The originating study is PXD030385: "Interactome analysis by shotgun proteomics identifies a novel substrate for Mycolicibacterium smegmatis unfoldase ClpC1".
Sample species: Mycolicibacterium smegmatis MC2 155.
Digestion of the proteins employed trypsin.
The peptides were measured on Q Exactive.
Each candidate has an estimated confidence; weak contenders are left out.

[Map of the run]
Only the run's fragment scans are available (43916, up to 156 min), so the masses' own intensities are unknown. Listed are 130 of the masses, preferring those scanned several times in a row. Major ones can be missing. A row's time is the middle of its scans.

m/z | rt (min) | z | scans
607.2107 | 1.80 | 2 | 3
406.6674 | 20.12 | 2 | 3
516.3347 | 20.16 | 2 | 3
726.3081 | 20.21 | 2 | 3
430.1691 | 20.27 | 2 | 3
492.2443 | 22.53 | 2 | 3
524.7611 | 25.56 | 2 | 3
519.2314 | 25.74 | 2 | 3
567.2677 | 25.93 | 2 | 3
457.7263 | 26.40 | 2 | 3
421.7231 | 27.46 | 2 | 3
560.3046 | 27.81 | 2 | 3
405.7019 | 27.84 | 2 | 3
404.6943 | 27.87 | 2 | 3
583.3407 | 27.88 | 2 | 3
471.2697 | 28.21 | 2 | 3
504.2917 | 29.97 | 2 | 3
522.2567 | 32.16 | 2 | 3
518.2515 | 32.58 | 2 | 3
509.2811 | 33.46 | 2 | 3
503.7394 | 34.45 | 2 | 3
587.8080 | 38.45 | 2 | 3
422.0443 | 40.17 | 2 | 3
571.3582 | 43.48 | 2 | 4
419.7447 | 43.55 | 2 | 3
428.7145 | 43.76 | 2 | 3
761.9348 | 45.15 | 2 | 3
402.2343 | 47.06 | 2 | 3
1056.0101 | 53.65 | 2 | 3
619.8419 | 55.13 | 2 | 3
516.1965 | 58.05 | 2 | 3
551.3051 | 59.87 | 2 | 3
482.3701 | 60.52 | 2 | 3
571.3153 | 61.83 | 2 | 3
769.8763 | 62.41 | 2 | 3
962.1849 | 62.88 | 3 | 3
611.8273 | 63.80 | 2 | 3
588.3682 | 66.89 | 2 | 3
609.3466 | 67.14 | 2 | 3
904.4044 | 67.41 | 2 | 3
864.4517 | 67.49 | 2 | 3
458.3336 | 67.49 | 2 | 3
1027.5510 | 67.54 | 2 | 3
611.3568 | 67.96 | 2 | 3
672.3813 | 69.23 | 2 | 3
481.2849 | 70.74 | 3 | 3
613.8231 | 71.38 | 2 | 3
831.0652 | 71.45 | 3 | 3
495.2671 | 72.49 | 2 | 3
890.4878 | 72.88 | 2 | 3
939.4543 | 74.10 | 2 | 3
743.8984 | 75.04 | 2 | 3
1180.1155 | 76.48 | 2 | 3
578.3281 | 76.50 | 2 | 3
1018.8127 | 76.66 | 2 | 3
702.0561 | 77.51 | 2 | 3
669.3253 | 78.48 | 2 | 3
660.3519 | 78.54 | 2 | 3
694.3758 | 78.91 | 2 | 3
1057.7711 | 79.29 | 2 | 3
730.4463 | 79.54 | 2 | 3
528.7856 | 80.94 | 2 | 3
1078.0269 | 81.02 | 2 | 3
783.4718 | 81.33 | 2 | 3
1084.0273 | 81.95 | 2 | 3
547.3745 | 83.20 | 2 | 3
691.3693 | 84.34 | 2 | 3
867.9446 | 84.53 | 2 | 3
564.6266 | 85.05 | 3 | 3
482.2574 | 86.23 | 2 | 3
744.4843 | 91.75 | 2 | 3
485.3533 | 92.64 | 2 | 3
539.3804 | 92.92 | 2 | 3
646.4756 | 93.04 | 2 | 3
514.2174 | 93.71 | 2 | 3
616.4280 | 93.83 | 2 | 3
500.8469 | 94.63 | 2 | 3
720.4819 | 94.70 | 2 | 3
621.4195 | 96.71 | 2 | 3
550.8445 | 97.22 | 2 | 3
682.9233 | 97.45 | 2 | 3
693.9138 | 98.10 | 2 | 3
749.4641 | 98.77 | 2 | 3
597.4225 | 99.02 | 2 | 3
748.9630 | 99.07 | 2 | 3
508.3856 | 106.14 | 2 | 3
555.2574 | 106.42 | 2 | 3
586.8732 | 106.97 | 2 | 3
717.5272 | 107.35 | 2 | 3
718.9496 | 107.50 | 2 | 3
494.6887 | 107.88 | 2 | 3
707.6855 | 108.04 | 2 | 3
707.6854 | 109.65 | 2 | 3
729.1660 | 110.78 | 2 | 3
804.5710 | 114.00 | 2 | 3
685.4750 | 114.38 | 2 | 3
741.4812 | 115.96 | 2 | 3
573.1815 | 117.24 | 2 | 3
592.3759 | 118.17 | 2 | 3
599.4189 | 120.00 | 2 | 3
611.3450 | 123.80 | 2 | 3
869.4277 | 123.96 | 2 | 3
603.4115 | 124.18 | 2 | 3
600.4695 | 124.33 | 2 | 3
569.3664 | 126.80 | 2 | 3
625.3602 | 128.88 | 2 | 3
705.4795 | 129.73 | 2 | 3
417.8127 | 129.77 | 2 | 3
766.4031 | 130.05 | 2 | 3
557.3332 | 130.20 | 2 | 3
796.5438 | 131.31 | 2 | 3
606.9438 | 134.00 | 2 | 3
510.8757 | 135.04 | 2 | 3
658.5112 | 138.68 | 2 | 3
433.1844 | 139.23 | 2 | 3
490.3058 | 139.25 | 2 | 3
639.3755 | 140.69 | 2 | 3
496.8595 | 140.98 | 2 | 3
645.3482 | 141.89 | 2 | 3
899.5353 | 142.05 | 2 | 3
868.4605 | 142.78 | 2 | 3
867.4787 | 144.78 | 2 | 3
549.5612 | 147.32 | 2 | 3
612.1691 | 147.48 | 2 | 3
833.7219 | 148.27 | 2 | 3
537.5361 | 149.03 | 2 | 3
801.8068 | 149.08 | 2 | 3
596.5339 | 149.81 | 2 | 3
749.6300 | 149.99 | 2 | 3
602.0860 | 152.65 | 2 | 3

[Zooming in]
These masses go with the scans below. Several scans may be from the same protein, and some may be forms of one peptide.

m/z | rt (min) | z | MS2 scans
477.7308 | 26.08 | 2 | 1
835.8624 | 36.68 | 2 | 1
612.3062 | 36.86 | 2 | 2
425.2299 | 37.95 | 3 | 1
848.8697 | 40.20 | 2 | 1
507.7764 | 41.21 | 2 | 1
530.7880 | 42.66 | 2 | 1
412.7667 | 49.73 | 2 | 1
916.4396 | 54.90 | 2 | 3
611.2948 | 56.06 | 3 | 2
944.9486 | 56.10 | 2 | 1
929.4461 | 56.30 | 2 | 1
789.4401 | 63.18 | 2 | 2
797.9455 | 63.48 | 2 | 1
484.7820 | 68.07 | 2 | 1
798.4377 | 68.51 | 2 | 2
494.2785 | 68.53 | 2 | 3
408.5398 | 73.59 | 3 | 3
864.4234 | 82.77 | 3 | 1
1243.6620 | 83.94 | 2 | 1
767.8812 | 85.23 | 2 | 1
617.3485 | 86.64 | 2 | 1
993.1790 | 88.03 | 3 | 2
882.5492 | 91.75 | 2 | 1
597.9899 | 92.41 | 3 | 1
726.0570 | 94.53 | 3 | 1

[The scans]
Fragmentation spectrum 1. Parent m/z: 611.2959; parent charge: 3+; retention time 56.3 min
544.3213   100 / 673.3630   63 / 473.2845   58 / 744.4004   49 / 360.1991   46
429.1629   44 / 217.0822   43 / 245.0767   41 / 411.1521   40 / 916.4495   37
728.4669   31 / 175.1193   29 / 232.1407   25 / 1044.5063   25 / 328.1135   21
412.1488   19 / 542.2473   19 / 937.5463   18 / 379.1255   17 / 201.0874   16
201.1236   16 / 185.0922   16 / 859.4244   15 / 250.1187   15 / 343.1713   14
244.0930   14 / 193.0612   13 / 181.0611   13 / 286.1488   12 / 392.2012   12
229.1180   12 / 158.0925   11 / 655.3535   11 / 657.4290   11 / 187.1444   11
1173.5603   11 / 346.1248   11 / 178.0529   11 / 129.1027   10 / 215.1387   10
Leading candidate: DETTIVEGAGDAEAIQGR
P(correct): 99%
Protein: Chaperonin GroEL 2 (groEL2, A0QQU5)
Interpreted peaks: 158.0925 y1-NH3; 175.1193 y1; 187.1444 internal-TI-CO; 201.0874 internal-AE; 201.1236 internal-VE-CO; 215.1387 internal-TI; 217.0822 a2; 229.1180 internal-VE; 232.1407 y2; 244.0930 internal-AGD; 245.0767 b2; 328.1135 b3-H2O; 343.1713 y3-NH3; 346.1248 b3; 360.1991 y3; 429.1629 b4-H2O; 473.2845 y4; 542.2473 b5-H2O; 544.3213 y5; 655.3535 y6-H2O; 673.3630 y6; 744.4004 y7; 859.4244 y8; 916.4495 y9; 1044.5063 y11; 1173.5603 y12

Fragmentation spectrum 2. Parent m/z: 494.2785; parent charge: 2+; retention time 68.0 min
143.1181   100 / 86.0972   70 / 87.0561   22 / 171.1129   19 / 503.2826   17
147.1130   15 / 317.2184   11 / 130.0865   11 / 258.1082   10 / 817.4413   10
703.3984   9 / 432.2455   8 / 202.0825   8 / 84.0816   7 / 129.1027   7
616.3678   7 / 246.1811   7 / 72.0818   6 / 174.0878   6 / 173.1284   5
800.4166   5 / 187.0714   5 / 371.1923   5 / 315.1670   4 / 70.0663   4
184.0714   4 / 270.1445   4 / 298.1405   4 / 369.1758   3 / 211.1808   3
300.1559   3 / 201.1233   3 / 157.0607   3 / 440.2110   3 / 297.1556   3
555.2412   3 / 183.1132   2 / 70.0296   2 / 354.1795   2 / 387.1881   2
Leading candidate: GLNSLADAVK
P(correct): 99%
Protein: Chaperonin GroEL 2 (groEL2, A0QQU5)
Interpreted peaks: 72.0818 imm. V; 84.0816 imm. K-NH3; 86.0972 imm. L/I; 87.0561 imm. N; 129.1027 y1-H2O; 130.0865 y1-NH3; 143.1181 a2; 147.1130 y1; 171.1129 b2; 173.1284 internal-SL-CO; 174.0878 internal-NS-CO; 183.1132 internal-SL-H2O; 184.0714 internal-NS-H2O; 187.0714 internal-AD; 201.1233 internal-SL; 202.0825 internal-NS; 246.1811 y2; 258.1082 internal-ADA; 297.1556 internal-LNS-H2O; 300.1559 internal-LAD; 315.1670 internal-LNS; 317.2184 y3; 354.1795 b4-H2O; 371.1923 internal-LADA; 387.1881 internal-SLAD; 432.2455 y4; 503.2826 y5; 616.3678 y6; 703.3984 y7; 800.4166 y8-NH3; 817.4413 y8

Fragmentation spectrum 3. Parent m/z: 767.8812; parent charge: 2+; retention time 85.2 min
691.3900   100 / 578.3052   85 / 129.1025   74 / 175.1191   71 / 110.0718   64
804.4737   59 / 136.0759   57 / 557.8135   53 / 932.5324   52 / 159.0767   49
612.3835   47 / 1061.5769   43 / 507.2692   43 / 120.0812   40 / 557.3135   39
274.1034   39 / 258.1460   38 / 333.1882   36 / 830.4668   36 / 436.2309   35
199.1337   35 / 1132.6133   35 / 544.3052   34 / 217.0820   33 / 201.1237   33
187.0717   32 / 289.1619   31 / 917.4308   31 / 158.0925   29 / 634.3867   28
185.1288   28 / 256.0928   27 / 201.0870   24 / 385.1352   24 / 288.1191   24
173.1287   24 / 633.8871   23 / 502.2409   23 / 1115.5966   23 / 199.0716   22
Leading candidate: ADSEAEQLIAAFGGR
P(correct): 99%
Protein: PTS system, glucose-specific IIBC component (MSMEG_2116, A0QU86)
Interpreted peaks: 120.0812 imm. F; 158.0925 y1-NH3; 159.0767 a2; 175.1191 y1; 185.1288 internal-IA; 187.0717 b2; 199.0716 internal-SE-H2O; 201.0870 internal-EA; 217.0820 internal-SE; 256.0928 b3-H2O; 274.1034 b3; 288.1191 internal-SEA; 289.1619 y3; 385.1352 b4-H2O; 436.2309 y4; 507.2692 y5; 578.3052 y6; 691.3900 y7; 804.4737 y8; 932.5324 y9; 1061.5769 y10; 1132.6133 y11

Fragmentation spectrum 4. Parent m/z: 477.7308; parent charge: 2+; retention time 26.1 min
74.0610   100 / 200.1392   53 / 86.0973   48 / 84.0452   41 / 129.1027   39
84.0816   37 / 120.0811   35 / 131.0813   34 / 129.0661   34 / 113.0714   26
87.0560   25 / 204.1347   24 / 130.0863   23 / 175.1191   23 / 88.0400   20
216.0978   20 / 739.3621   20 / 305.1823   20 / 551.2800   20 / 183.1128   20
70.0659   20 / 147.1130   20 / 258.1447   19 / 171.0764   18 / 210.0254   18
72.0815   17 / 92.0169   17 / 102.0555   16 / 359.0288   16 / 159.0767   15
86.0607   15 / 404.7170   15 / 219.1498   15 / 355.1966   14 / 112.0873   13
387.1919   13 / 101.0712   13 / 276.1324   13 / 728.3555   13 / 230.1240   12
Leading candidate: TNSTFQEK
P(correct): 45%
Close rivals: something else (prob. 55%)
Protein: Esterase (MSMEI_6230, I7GFQ8), if the peptide is right
Interpreted peaks: 74.0610 a1; 84.0452 imm. E-H2O; 84.0816 imm. K-NH3; 87.0560 imm. N; 101.0712 imm. Q; 102.0555 imm. E; 120.0811 imm. F; 129.1027 y1-H2O; 130.0863 y1-NH3; 147.1130 y1; 216.0978 b2; 258.1447 y2-H2O; 387.1919 y3-NH3; 551.2800 y4; 739.3621 y6

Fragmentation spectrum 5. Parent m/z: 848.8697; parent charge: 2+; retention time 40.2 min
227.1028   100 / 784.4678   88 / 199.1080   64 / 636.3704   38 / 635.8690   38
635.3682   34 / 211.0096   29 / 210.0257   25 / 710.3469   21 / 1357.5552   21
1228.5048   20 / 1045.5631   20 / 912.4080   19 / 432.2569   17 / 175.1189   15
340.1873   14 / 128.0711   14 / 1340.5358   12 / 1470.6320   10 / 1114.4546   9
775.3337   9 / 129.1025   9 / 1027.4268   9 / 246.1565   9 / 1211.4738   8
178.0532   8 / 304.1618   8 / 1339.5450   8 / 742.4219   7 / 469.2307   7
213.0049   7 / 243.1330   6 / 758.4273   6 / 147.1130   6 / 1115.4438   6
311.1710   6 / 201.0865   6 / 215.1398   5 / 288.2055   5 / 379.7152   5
Leading candidate: [Delta:H(2)C(2)]-AEIENSDSDYDREK
P(correct): 85%
Close rivals: something else (prob. 15%)
Protein: Chaperonin GroEL 2 (groEL2, A0QQU5)
Interpreted peaks: 129.1025 y1-H2O; 147.1130 y1; 199.1080 a2; 215.1398 internal-EI-CO; 227.1028 b2; 243.1330 internal-EI; 340.1873 b3; 432.2569 y3; 469.2307 b4; 710.3469 y5; 912.4080 y7; 1027.4268 y8; 1114.4546 y9; 1211.4738 y10-NH3; 1228.5048 y10; 1339.5450 y11-H2O; 1340.5358 y11-NH3; 1357.5552 y11; 1470.6320 y12

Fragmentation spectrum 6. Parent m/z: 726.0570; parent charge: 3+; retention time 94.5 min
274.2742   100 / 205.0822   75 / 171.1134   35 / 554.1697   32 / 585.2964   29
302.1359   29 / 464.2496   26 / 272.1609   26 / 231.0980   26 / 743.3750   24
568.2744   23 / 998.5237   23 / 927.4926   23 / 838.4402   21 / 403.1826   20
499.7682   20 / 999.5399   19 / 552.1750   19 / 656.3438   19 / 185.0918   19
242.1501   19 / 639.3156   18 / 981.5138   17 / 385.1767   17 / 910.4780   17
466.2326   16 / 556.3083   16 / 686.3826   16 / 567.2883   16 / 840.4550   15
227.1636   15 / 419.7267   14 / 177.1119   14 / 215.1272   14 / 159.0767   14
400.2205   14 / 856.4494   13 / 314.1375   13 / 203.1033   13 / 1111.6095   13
Leading candidate: SALQNAASIAALFLTTEAVVAD
P(correct): 99%
Protein: Chaperonin GroEL 2 (groEL2, A0QQU5)
Interpreted peaks: 159.0767 b2; 171.1134 internal-AV; 185.0918 internal-TT-H2O; 203.1033 internal-TT; 205.0822 y2; 231.0980 internal-TE; 242.1501 internal-LQ; 272.1609 b3; 302.1359 internal-TEA; 400.2205 b4; 403.1826 internal-TTEA; 567.2883 b6-H2O; 568.2744 b6-NH3; 585.2964 b6; 639.3156 b7-NH3; 656.3438 b7; 743.3750 b8; 838.4402 b9-H2O; 856.4494 b9; 910.4780 b10-NH3; 927.4926 b10; 981.5138 b11-NH3; 998.5237 b11; 1111.6095 b12

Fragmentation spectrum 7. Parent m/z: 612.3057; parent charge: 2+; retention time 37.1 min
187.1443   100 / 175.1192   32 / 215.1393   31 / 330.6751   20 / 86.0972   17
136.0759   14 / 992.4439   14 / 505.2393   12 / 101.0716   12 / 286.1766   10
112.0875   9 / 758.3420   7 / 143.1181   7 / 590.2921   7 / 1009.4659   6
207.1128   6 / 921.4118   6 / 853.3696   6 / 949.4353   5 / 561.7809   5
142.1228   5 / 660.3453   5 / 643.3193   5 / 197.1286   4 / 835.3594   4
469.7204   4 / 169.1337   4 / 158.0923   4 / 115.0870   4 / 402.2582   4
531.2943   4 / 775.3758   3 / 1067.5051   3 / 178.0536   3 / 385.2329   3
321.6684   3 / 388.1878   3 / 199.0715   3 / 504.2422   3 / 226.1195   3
Leading candidate: TIAYDEEARR
P(correct): 99%
Protein: Chaperonin GroEL 2 (groEL2, A0QQU5)
Interpreted peaks: 86.0972 imm. L/I; 112.0875 imm. R-NH3; 136.0759 imm. Y; 158.0923 y1-NH3; 175.1192 y1; 187.1443 a2; 197.1286 b2-H2O; 215.1393 b2; 286.1766 b3; 321.6684 y5-H2O²⁺; 330.6751 y5²⁺; 385.2329 y3-NH3; 388.1878 y6²⁺; 402.2582 y3; 469.7204 y7²⁺; 505.2393 y8²⁺; 561.7809 y9²⁺; 643.3193 y5-NH3; 660.3453 y5; 758.3420 y6-NH3; 775.3758 y6; 921.4118 y7-NH3; 992.4439 y8-NH3; 1009.4659 y8

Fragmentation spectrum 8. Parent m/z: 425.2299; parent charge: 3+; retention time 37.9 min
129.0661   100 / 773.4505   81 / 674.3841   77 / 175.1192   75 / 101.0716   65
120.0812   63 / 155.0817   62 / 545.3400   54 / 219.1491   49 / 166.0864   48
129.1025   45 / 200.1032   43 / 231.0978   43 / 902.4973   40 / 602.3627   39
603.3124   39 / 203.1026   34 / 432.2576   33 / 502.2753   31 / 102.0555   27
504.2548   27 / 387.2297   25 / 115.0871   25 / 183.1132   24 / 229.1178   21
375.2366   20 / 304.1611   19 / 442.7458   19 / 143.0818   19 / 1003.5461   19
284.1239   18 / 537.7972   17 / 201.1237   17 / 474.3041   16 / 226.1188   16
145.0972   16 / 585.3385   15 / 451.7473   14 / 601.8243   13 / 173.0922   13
Leading candidate: AGAATEVELKER
P(correct): 99%
Protein: Chaperonin GroEL 2 (groEL2, A0QQU5)
Interpreted peaks: 101.0716 a2; 102.0555 imm. E; 115.0871 internal-AA-CO; 129.0661 b2; 143.0818 internal-AA; 145.0972 internal-AT-CO; 155.0817 internal-AT-H2O; 173.0922 internal-AT; 175.1192 y1; 200.1032 b3; 201.1237 internal-EV-CO; 203.1026 internal-TE-CO; 229.1178 internal-EV; 231.0978 internal-TE; 304.1611 y2; 387.2297 y6²⁺; 432.2576 y3; 442.7458 y7-H2O²⁺; 451.7473 y7²⁺; 502.2753 y8²⁺; 537.7972 y9²⁺; 545.3400 y4; 601.8243 y11²⁺; 674.3841 y5; 773.4505 y6; 902.4973 y7; 1003.5461 y8

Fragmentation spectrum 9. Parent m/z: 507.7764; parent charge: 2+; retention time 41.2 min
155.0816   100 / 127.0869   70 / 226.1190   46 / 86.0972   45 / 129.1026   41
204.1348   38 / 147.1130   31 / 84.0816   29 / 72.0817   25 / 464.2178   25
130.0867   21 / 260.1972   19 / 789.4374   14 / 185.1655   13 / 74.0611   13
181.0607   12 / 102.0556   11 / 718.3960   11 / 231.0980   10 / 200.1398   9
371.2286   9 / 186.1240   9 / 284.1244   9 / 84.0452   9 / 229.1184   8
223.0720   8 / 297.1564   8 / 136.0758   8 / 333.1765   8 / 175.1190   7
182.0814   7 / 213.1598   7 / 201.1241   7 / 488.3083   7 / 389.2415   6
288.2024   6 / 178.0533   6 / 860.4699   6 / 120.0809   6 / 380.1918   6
Leading candidate: [Delta:H(2)C(2)]-AGAATEVELK
P(correct): 90%
Protein: Chaperonin GroEL 2 (groEL2, A0QQU5)
Interpreted peaks: 72.0817 imm. V; 74.0611 imm. T; 84.0452 imm. E-H2O; 84.0816 imm. K-NH3; 86.0972 imm. L/I; 102.0556 imm. E; 127.0869 a2; 129.1026 y1-H2O; 130.0867 y1-NH3; 147.1130 y1; 155.0816 b2; 201.1241 internal-EV-CO; 226.1190 b3; 229.1184 internal-EV; 231.0980 internal-TE; 260.1972 y2; 297.1564 b4; 371.2286 y3-H2O; 380.1918 b5-H2O; 389.2415 y3; 488.3083 y4; 718.3960 y6; 789.4374 y7; 860.4699 y8

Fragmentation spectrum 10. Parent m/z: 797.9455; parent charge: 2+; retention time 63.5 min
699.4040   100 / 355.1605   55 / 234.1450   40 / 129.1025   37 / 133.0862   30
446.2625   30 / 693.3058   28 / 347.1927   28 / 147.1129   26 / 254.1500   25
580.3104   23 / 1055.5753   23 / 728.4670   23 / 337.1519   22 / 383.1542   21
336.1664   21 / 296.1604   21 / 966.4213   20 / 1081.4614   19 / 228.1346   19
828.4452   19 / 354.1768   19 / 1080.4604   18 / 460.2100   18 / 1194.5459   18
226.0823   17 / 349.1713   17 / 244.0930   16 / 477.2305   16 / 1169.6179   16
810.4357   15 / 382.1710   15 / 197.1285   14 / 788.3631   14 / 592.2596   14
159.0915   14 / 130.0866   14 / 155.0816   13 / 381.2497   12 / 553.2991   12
Leading candidate: QIALNGGLEPGVVAEK
P(correct): 90%
Protein: Chaperonin GroEL 2 (groEL2, A0QQU5)
Interpreted peaks: 129.1025 y1-H2O; 130.0866 y1-NH3; 147.1129 y1; 228.1346 internal-GGL; 254.1500 internal-PGV; 296.1604 b3-NH3; 347.1927 y3; 446.2625 y4; 553.2991 internal-PGVVAE; 580.3104 b6-NH3; 699.4040 y7; 810.4357 y8-H2O; 828.4452 y8; 1055.5753 y11; 1169.6179 y12

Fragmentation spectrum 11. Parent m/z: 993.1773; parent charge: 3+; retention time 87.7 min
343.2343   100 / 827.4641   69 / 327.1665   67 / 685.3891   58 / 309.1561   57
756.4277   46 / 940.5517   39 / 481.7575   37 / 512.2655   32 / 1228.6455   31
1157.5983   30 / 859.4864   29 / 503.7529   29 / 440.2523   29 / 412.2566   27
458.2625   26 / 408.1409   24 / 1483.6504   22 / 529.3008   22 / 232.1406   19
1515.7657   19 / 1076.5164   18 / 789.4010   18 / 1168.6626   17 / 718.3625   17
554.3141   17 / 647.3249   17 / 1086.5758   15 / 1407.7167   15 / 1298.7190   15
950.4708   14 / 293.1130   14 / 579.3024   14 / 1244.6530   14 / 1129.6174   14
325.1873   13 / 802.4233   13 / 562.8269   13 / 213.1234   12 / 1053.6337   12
Leading candidate: unidentified

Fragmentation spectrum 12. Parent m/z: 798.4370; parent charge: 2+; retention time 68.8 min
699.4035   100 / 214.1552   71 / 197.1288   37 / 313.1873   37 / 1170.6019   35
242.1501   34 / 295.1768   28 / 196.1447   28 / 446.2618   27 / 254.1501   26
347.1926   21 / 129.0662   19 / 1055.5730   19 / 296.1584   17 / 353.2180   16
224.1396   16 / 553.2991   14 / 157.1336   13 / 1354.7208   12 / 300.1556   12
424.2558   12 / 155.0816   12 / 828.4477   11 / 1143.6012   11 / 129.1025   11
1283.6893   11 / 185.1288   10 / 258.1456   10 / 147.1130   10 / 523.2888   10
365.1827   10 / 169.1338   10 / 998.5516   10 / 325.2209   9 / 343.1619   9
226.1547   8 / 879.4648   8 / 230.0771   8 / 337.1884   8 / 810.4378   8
Compared with scan 10, the neutral mass is about 0.98 Da heavier. The peaks in common include scan 10's y1, y3, y4, y7, y8 and y11. Shifted by that mass: that scan's y12 to 1170.6019.
Leading candidate: QIALN[Deamidated]GGLEPGVVAEK
P(correct): 99%
Protein: Chaperonin GroEL 2 (groEL2, A0QQU5)
Interpreted peaks: 129.1025 y1-H2O; 147.1130 y1; 155.0816 internal-PG; 157.1336 internal-IA-CO; 185.1288 internal-IA; 214.1552 a2; 224.1396 b2-H2O; 230.0771 internal-N[Deamidated]GG; 242.1501 b2; 254.1501 internal-PGV; 258.1456 y2-H2O; 295.1768 b3-H2O; 296.1584 b3-NH3; 300.1556 internal-ALN[Deamidated]; 313.1873 b3; 343.1619 internal-LN[Deamidated]GG; 347.1926 y3; 353.2180 internal-PGVV; 424.2558 internal-PGVVA; 446.2618 y4; 523.2888 b5-H2O; 553.2991 internal-PGVVAE; 699.4035 y7; 810.4378 y8-H2O; 828.4477 y8; 879.4648 b9-H2O; 998.5516 y10; 1055.5730 y11; 1170.6019 y12; 1283.6893 y13; 1354.7208 y14

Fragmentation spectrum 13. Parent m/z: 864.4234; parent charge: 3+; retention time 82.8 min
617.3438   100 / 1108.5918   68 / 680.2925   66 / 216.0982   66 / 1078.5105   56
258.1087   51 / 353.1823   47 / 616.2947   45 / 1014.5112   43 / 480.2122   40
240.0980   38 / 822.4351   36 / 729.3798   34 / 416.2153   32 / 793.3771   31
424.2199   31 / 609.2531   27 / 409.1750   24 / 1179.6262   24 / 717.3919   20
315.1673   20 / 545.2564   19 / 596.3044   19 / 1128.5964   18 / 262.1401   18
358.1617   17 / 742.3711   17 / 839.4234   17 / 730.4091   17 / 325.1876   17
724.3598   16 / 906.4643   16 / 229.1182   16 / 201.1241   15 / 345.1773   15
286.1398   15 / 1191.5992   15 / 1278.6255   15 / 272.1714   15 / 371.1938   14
Leading candidate: EQIAATAGISAGDQSIGDLIAEAM[Oxidation]DK
P(correct): 99%
Protein: Chaperonin GroEL 2 (groEL2, A0QQU5)
Interpreted peaks: 201.1241 internal-IS; 216.0982 internal-QS; 229.1182 internal-DL; 240.0980 b2-H2O; 258.1087 b2; 262.1401 y2; 286.1398 internal-IGD; 315.1673 internal-AATA; 345.1773 y3-CH4SO; 353.1823 b3-H2O; 371.1938 b3; 409.1750 y3; 416.2153 y4-CH4SO; 424.2199 b4-H2O; 480.2122 y4; 545.2564 y5-CH4SO; 596.3044 y11²⁺; 609.2531 y5; 616.2947 y6-CH4SO; 680.2925 y6; 724.3598 b8-H2O; 729.3798 y7-CH4SO; 742.3711 b8; 793.3771 y7; 906.4643 y8; 1014.5112 y10-CH4SO; 1078.5105 y10; 1191.5992 y11; 1278.6255 y12

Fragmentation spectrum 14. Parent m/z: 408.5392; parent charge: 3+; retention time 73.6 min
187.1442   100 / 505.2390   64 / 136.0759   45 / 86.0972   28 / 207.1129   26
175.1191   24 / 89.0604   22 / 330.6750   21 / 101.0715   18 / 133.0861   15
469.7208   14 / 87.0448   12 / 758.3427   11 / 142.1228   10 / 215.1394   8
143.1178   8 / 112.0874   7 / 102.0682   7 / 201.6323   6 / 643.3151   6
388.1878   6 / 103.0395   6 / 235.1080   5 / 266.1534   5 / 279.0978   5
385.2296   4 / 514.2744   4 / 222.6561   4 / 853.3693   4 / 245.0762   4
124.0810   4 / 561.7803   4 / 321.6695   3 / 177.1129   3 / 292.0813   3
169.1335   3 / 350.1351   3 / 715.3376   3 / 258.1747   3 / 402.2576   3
Same neutral mass as scan 7, at another charge, but 36 min later. The peaks in common include that scan's b2, y1, y3, y5²⁺, y6²⁺, y7²⁺, y8²⁺ and y9²⁺.
Leading candidate: TIAYDEEARR
P(correct): 99%
Protein: Chaperonin GroEL 2 (groEL2, A0QQU5)
Interpreted peaks: 86.0972 imm. L/I; 112.0874 imm. R-NH3; 136.0759 imm. Y; 175.1191 y1; 187.1442 a2; 201.6323 y3²⁺; 207.1129 internal-AY-CO; 215.1394 b2; 235.1080 internal-AY; 245.0762 internal-DE; 266.1534 y4²⁺; 279.0978 internal-YD; 321.6695 y5-H2O²⁺; 330.6750 y5²⁺; 350.1351 internal-AYD; 385.2296 y3-NH3; 388.1878 y6²⁺; 402.2576 y3; 469.7208 y7²⁺; 505.2390 y8²⁺; 514.2744 y4-NH3; 561.7803 y9²⁺; 643.3151 y5-NH3; 758.3427 y6-NH3

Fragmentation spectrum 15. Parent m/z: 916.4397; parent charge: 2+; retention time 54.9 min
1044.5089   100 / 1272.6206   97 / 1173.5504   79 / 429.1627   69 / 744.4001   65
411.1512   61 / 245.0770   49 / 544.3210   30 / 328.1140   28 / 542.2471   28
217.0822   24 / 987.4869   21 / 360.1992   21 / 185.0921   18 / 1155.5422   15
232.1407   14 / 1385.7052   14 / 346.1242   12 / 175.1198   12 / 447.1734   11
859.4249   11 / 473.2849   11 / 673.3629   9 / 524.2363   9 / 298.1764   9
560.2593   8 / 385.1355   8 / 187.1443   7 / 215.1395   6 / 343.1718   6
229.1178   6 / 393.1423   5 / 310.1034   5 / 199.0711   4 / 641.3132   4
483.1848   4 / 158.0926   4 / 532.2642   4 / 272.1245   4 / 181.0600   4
Same neutral mass as scan 1, in a different charge state. The peaks in common include that scan's y3, y4, y5, y6, y7, y8, y11 and y12.
Leading candidate: DETTIVEGAGDAEAIQGR
P(correct): 99%
Protein: Chaperonin GroEL 2 (groEL2, A0QQU5)
Interpreted peaks: 158.0926 y1-NH3; 175.1198 y1; 187.1443 internal-TI-CO; 215.1395 internal-TI; 217.0822 a2; 229.1178 internal-VE; 232.1407 y2; 245.0770 b2; 272.1245 internal-AEA; 328.1140 b3-H2O; 343.1718 y3-NH3; 346.1242 b3; 360.1992 y3; 429.1627 b4-H2O; 447.1734 b4; 473.2849 y4; 532.2642 a5; 542.2471 b5-H2O; 544.3210 y5; 560.2593 b5; 641.3132 b6-H2O; 673.3629 y6; 744.4001 y7; 859.4249 y8; 987.4869 y10; 1044.5089 y11; 1155.5422 y12-H2O; 1173.5504 y12; 1272.6206 y13; 1385.7052 y14

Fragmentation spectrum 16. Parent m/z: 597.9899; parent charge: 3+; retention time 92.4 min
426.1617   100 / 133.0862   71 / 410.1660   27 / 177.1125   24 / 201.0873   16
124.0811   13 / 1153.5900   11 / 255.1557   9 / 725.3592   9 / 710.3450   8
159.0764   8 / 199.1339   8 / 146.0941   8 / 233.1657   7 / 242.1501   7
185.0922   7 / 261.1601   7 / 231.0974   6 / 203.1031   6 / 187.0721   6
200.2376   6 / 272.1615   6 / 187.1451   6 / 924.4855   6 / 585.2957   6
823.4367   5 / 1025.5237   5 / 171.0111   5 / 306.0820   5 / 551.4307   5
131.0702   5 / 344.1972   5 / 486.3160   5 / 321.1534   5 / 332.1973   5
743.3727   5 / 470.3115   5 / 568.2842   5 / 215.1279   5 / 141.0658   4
Compared with scan 6, this peptide measures about 384.20 Da lighter. The peaks in common include scan 6's b2, b3, b6 and b8.
Leading candidate: SALQNAASIAALFLTTEA
P(correct): 60%
Close rivals: something else (prob. 40%)
Protein: Chaperonin GroEL 2 (groEL2, A0QQU5), if the peptide is right
Interpreted peaks: 141.0658 b2-H2O; 159.0764 b2; 201.0873 y2-H2O; 272.1615 b3; 585.2957 b6; 725.3592 b8-H2O; 743.3727 b8

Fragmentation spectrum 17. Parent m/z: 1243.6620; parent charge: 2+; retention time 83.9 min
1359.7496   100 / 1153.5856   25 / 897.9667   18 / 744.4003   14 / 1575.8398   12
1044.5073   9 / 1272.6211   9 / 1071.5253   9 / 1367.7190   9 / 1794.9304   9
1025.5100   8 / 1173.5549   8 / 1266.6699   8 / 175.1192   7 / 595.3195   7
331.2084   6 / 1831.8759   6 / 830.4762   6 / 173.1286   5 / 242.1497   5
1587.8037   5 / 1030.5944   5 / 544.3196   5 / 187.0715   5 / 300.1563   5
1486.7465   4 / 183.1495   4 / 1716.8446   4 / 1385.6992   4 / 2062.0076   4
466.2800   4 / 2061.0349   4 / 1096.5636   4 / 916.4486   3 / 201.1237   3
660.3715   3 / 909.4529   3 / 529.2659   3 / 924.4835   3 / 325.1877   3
Relative to scan 1, the neutral mass is about 654.44 Da heavier. The peaks in common include scan 1's y1, y5, y7, y9, y11 and y12.
Leading candidate: KVVVTKDETTIVEGAGDAEAIQGR
P(correct): 99%
Protein: Chaperonin GroEL 2 (groEL2, A0QQU5)
Interpreted peaks: 175.1192 y1; 544.3196 y5; 744.4003 y7; 916.4486 y9; 1044.5073 y11; 1071.5253 y21-H2O²⁺; 1173.5549 y12; 1272.6211 y13; 1385.6992 y14; 1486.7465 y15; 1587.8037 y16; 1716.8446 y17; 1831.8759 y18; 2061.0349 y20

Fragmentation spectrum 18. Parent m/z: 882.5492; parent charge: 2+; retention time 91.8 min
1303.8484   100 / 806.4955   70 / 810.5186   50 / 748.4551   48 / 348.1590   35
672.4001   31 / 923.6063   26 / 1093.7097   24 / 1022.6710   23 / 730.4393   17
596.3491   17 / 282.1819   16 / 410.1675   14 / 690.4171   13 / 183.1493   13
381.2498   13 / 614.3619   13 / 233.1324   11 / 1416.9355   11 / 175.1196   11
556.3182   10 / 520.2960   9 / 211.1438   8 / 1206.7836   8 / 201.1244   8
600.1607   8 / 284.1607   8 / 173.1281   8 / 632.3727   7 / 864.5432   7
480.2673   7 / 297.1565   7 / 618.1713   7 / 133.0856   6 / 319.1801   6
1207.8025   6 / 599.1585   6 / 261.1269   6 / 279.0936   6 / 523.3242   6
Leading candidate: SLM[Oxidation]LPIAVLPAAGILLR
P(correct): 99%
Protein: PTS system, glucose-specific IIBC component (MSMEG_2116, A0QU86)
Interpreted peaks: 173.1281 a2; 175.1196 y1; 183.1493 internal-LP-CO; 201.1244 b2; 211.1438 internal-LP; 233.1324 internal-LM[Oxidation]-CO; 261.1269 internal-LM[Oxidation]; 282.1819 internal-PIA; 284.1607 b3-CH4SO; 297.1565 internal-PAAG; 348.1590 b3; 381.2498 internal-PIAV; 523.3242 internal-PAAGIL; 810.5186 y8; 923.6063 y9; 1022.6710 y10; 1093.7097 y11; 1206.7836 y12; 1303.8484 y13; 1416.9355 y14

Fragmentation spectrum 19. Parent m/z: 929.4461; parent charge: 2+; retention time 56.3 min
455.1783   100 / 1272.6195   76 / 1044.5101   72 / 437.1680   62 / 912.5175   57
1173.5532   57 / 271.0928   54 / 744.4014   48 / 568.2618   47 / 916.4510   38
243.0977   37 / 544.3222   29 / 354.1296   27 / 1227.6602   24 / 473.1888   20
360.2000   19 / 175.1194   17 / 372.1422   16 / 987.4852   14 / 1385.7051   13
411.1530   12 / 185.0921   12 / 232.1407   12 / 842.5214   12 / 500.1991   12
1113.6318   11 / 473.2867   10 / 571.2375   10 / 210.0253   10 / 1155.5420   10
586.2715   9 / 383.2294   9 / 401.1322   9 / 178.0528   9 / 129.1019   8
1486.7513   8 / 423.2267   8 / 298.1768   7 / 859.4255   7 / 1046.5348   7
Relative to scan 1, this peptide measures about 26.01 Da heavier. Shared peaks include that scan's y3, y4, y5, y7, y8, y9, y11 and y12. Shifted by that mass: scan 1's b2 to 271.0928, b3 to 372.1422.
Leading candidate: [Delta:H(2)C(2)]-DETTIVEGAGDAEAIQGR
P(correct): 80%
Close rivals: something else (prob. 20%)
Protein: Chaperonin GroEL 2 (groEL2, A0QQU5), if the peptide is right
Interpreted peaks: 175.1194 y1; 232.1407 y2; 243.0977 a2; 271.0928 b2; 354.1296 b3-H2O; 360.2000 y3; 372.1422 b3; 455.1783 b4-H2O; 473.1888 b4; 473.2867 y4; 544.3222 y5; 568.2618 b5-H2O; 586.2715 b5; 744.4014 y7; 859.4255 y8; 916.4510 y9; 987.4852 y10; 1044.5101 y11; 1155.5420 y12-H2O; 1173.5532 y12; 1272.6195 y13; 1385.7051 y14; 1486.7513 y15

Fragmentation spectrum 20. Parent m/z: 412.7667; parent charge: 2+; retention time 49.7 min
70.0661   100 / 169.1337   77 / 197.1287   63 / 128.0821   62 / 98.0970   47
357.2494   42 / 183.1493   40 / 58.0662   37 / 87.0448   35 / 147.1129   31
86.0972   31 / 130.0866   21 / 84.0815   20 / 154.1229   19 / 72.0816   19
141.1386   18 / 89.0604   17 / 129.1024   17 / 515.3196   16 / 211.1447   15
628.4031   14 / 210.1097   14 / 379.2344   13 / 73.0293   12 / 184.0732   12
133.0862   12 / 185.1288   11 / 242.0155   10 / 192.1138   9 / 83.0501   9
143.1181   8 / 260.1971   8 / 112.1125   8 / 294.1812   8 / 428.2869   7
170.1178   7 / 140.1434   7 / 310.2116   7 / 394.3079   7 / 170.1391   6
Leading candidate: [Delta:H(2)C(2)]-VALSAPLK
P(correct): 90%
Protein: Chaperonin GroEL 2 (groEL2, A0QQU5)
Interpreted peaks: 70.0661 imm. P; 72.0816 imm. V; 84.0815 imm. K-NH3; 86.0972 imm. L/I; 98.0970 a1; 129.1024 y1-H2O; 130.0866 y1-NH3; 147.1129 y1; 169.1337 a2; 170.1391 a2+i; 183.1493 internal-PL-CO; 185.1288 internal-AL; 197.1287 b2; 211.1447 internal-PL; 260.1971 y2; 310.2116 b3; 357.2494 y3; 379.2344 b4-H2O; 428.2869 y4; 515.3196 y5; 628.4031 y6

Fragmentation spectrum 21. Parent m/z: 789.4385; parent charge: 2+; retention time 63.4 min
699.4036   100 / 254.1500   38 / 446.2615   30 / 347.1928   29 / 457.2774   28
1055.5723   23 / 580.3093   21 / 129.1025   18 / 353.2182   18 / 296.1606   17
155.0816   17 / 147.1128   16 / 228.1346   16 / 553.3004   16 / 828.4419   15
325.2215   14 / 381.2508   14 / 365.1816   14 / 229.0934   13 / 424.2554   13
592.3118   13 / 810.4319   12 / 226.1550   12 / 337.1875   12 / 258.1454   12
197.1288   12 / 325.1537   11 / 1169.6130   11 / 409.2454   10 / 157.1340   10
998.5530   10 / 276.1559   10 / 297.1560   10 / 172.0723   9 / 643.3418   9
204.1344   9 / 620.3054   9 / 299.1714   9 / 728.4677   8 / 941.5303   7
Compared with scan 10, the neutral mass is about 17.01 Da lighter. The peaks in common include scan 10's y1, y3, y4, y7, y8, y11 and y12.
Leading candidate: [Gln->pyro-Glu]-QIALNGGLEPGVVAEK
P(correct): 90%
Protein: Chaperonin GroEL 2 (groEL2, A0QQU5)
Interpreted peaks: 129.1025 y1-H2O; 147.1128 y1; 155.0816 internal-PG; 172.0723 internal-NG; 197.1288 a2; 228.1346 internal-LN; 229.0934 internal-NGG; 254.1500 internal-PGV; 258.1454 y2-H2O; 276.1559 y2; 296.1606 b3; 299.1714 internal-ALN; 347.1928 y3; 353.2182 internal-PGVV; 381.2508 a4; 409.2454 b4; 424.2554 internal-PGVVA; 446.2615 y4; 553.3004 internal-PGVVAE; 580.3093 b6; 620.3054 b7-NH3; 699.4036 y7; 810.4319 y8-H2O; 828.4419 y8; 941.5303 y9; 998.5530 y10; 1055.5723 y11; 1169.6130 y12

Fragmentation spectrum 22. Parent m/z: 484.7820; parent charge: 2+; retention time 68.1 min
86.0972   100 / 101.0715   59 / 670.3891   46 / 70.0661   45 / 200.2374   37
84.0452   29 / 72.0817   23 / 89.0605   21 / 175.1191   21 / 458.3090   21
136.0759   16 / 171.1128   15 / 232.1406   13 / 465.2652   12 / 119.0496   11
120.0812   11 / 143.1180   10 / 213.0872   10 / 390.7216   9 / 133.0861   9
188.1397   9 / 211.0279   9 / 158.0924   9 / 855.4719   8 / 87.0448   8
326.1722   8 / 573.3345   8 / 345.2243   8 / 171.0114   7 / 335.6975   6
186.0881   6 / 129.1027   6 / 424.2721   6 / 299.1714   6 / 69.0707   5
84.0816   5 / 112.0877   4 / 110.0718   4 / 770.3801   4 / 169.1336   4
Leading candidate: IGQPDLLGR
P(correct): 99%
Protein: PTS system, glucose-specific IIBC component (MSMEG_2116, A0QU86)
Interpreted peaks: 70.0661 imm. P; 84.0452 imm. Q-NH3; 86.0972 imm. L/I; 101.0715 imm. Q; 112.0877 imm. R-NH3; 143.1180 a2; 158.0924 y1-NH3; 171.1128 b2; 175.1191 y1; 186.0881 internal-GQ; 213.0872 internal-PD; 232.1406 y2; 299.1714 b3; 326.1722 internal-PDL; 335.6975 y6²⁺; 345.2243 y3; 390.7216 y7-H2O²⁺; 458.3090 y4; 573.3345 y5; 670.3891 y6; 855.4719 y8

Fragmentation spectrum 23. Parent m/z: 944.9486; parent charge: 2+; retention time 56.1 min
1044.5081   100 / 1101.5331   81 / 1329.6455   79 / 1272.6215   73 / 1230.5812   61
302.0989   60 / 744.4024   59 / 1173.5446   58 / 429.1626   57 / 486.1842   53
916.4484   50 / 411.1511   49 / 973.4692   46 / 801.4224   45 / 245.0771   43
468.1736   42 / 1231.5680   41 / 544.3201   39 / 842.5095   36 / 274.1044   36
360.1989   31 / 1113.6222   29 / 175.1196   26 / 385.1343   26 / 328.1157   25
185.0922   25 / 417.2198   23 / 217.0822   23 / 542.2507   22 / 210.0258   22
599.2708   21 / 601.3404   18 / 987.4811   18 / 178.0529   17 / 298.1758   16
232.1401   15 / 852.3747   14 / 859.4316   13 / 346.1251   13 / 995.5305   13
Leading candidate: unidentified

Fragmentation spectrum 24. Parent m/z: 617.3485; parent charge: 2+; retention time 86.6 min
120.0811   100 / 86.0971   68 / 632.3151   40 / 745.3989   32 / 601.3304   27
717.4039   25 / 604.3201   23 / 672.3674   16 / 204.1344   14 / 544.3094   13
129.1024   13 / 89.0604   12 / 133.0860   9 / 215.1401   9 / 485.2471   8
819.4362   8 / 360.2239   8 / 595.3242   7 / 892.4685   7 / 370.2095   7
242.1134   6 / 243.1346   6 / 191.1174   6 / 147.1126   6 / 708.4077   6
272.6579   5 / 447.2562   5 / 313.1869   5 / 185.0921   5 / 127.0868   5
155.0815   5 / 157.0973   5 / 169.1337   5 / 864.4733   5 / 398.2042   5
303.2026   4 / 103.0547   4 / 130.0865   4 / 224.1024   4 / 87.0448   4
Leading candidate: IESPVIGPFFK
P(correct): 90%
Protein: PTS system, glucose-specific IIBC component (MSMEG_2116, A0QU86)
Interpreted peaks: 86.0971 imm. L/I; 120.0811 imm. F; 129.1024 y1-H2O; 130.0865 y1-NH3; 147.1126 y1; 215.1401 a2; 243.1346 b2; 595.3242 y5; 708.4077 y6

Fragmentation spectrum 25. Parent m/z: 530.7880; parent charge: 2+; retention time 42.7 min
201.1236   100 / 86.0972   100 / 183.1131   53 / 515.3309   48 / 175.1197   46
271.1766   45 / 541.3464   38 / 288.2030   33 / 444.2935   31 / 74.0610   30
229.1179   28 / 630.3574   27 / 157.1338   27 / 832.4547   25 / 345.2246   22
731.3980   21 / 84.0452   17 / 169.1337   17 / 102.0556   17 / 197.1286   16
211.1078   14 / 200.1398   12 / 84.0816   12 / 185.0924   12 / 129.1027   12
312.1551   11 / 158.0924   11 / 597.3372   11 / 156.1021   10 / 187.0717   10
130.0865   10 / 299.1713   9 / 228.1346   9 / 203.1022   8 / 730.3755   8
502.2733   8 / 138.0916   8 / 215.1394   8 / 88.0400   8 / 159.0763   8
Leading candidate: EVTTDAGVLR
P(correct): 99%
Protein: Alpha/beta-fold C-C bond hydrolase (MSMEI_2827, I7G7R3)
Interpreted peaks: 74.0610 imm. T; 84.0452 imm. E-H2O; 86.0972 imm. L/I; 88.0400 imm. D; 102.0556 a1; 158.0924 y1-NH3; 159.0763 internal-DA-CO; 175.1197 y1; 185.0924 internal-TT-H2O; 187.0717 internal-DA; 201.1236 a2; 203.1022 internal-TT; 211.1078 b2-H2O; 228.1346 internal-AGV; 229.1179 b2; 271.1766 y2-NH3; 288.2030 y2; 312.1551 b3-H2O; 444.2935 y4; 515.3309 y5; 630.3574 y6; 731.3980 y7; 832.4547 y8

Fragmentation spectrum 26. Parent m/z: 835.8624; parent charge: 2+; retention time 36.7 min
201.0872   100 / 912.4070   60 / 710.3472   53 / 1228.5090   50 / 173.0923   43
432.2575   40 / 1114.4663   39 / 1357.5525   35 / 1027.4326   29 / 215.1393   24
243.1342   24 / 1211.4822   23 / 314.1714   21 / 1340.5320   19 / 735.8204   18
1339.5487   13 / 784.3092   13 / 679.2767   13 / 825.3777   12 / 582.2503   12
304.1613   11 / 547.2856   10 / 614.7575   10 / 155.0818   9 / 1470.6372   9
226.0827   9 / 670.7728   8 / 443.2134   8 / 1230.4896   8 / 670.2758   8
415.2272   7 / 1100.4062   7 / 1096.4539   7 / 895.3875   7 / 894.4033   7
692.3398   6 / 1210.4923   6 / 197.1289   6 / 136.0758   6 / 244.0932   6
Compared with scan 5, the neutral mass is about 26.01 Da lighter. The peaks in common include that scan's y3, y5, y7, y8, y9, y10, y11 and y12. Moved by the same mass: that scan's b2 to 201.0872, b3 to 314.1714, b4 to 443.2134.
Leading candidate: AEIENSDSDYDREK
P(correct): 99%
Protein: Chaperonin GroEL 2 (groEL2, A0QQU5)
Interpreted peaks: 136.0758 imm. Y; 173.0923 a2; 201.0872 b2; 215.1393 internal-EI-CO; 226.0827 internal-EN-H2O; 243.1342 internal-EI; 244.0932 internal-EN; 314.1714 b3; 415.2272 y3-NH3; 432.2575 y3; 443.2134 b4; 547.2856 y4; 614.7575 y10²⁺; 670.2758 y11-H2O²⁺; 670.7728 y11-NH3²⁺; 679.2767 y11²⁺; 692.3398 y5-H2O; 710.3472 y5; 735.8204 y12²⁺; 825.3777 y6; 894.4033 y7-H2O; 895.3875 y7-NH3; 912.4070 y7; 1027.4326 y8; 1096.4539 y9-H2O; 1114.4663 y9; 1210.4923 y10-H2O; 1211.4822 y10-NH3; 1228.5090 y10; 1339.5487 y11-H2O; 1340.5320 y11-NH3; 1357.5525 y11; 1470.6372 y12

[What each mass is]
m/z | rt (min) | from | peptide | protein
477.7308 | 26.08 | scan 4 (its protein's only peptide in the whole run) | TNSTFQEK (only a guess) | Esterase (I7GFQ8), if the peptide is right (rests on one peptide)
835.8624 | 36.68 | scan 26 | AEIENSDSDYDREK | groEL2
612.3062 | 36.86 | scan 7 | TIAYDEEARR | groEL2
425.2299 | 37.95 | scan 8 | AGAATEVELKER | groEL2
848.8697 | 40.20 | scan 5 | [Delta:H(2)C(2)]-AEIENSDSDYDREK | groEL2
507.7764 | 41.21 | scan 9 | [Delta:H(2)C(2)]-AGAATEVELK | groEL2
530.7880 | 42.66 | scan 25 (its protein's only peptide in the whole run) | EVTTDAGVLR | Alpha/beta-fold C-C bond hydrolase (I7G7R3) (rests on one peptide)
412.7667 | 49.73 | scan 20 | [Delta:H(2)C(2)]-VALSAPLK | groEL2
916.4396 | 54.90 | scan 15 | DETTIVEGAGDAEAIQGR | groEL2
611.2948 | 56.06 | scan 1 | DETTIVEGAGDAEAIQGR | groEL2
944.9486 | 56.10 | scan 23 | not assigned | -
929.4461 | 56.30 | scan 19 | [Delta:H(2)C(2)]-DETTIVEGAGDAEAIQGR (uncertain) | groEL2, if the peptide is right
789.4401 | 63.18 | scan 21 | [Gln->pyro-Glu]-QIALNGGLEPGVVAEK | groEL2
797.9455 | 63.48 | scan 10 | QIALNGGLEPGVVAEK | groEL2
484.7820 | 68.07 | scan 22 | IGQPDLLGR | PTS system, glucose-specific IIBC component (A0QU86)
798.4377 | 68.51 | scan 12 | QIALN[Deamidated]GGLEPGVVAEK | groEL2
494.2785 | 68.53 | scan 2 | GLNSLADAVK | groEL2
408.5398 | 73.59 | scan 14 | TIAYDEEARR | groEL2
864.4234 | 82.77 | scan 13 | EQIAATAGISAGDQSIGDLIAEAM[Oxidation]DK | groEL2
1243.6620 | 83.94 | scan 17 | KVVVTKDETTIVEGAGDAEAIQGR | groEL2
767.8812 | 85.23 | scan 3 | ADSEAEQLIAAFGGR | PTS system, glucose-specific IIBC component (A0QU86)
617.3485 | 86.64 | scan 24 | IESPVIGPFFK | PTS system, glucose-specific IIBC component (A0QU86)
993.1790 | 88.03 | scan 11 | not assigned | -
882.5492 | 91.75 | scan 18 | SLM[Oxidation]LPIAVLPAAGILLR | PTS system, glucose-specific IIBC component (A0QU86)
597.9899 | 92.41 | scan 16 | SALQNAASIAALFLTTEA (uncertain) | groEL2, if the peptide is right
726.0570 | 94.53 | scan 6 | SALQNAASIAALFLTTEAVVAD | groEL2

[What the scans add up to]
- Scans 1, 2, 5, 6, 7, 8, 9, 10, 12, 13, 14, 15, 17, 20, 21 and 26: 11 peptides of Chaperonin GroEL 2 (groEL2, A0QQU5). These scans cover residues 4-13, 18-27, 141-166, 320-343, 349-362, 379-390, 442-465 and 499-520 of its 541 residues. Scans 16 and 19 may belong here too.
- Scans 3, 18, 22 and 24: 4 peptides of PTS system, glucose-specific IIBC component (MSMEG_2116, A0QU86). These scans cover residues 30-66 and 451-465 of its 527 residues.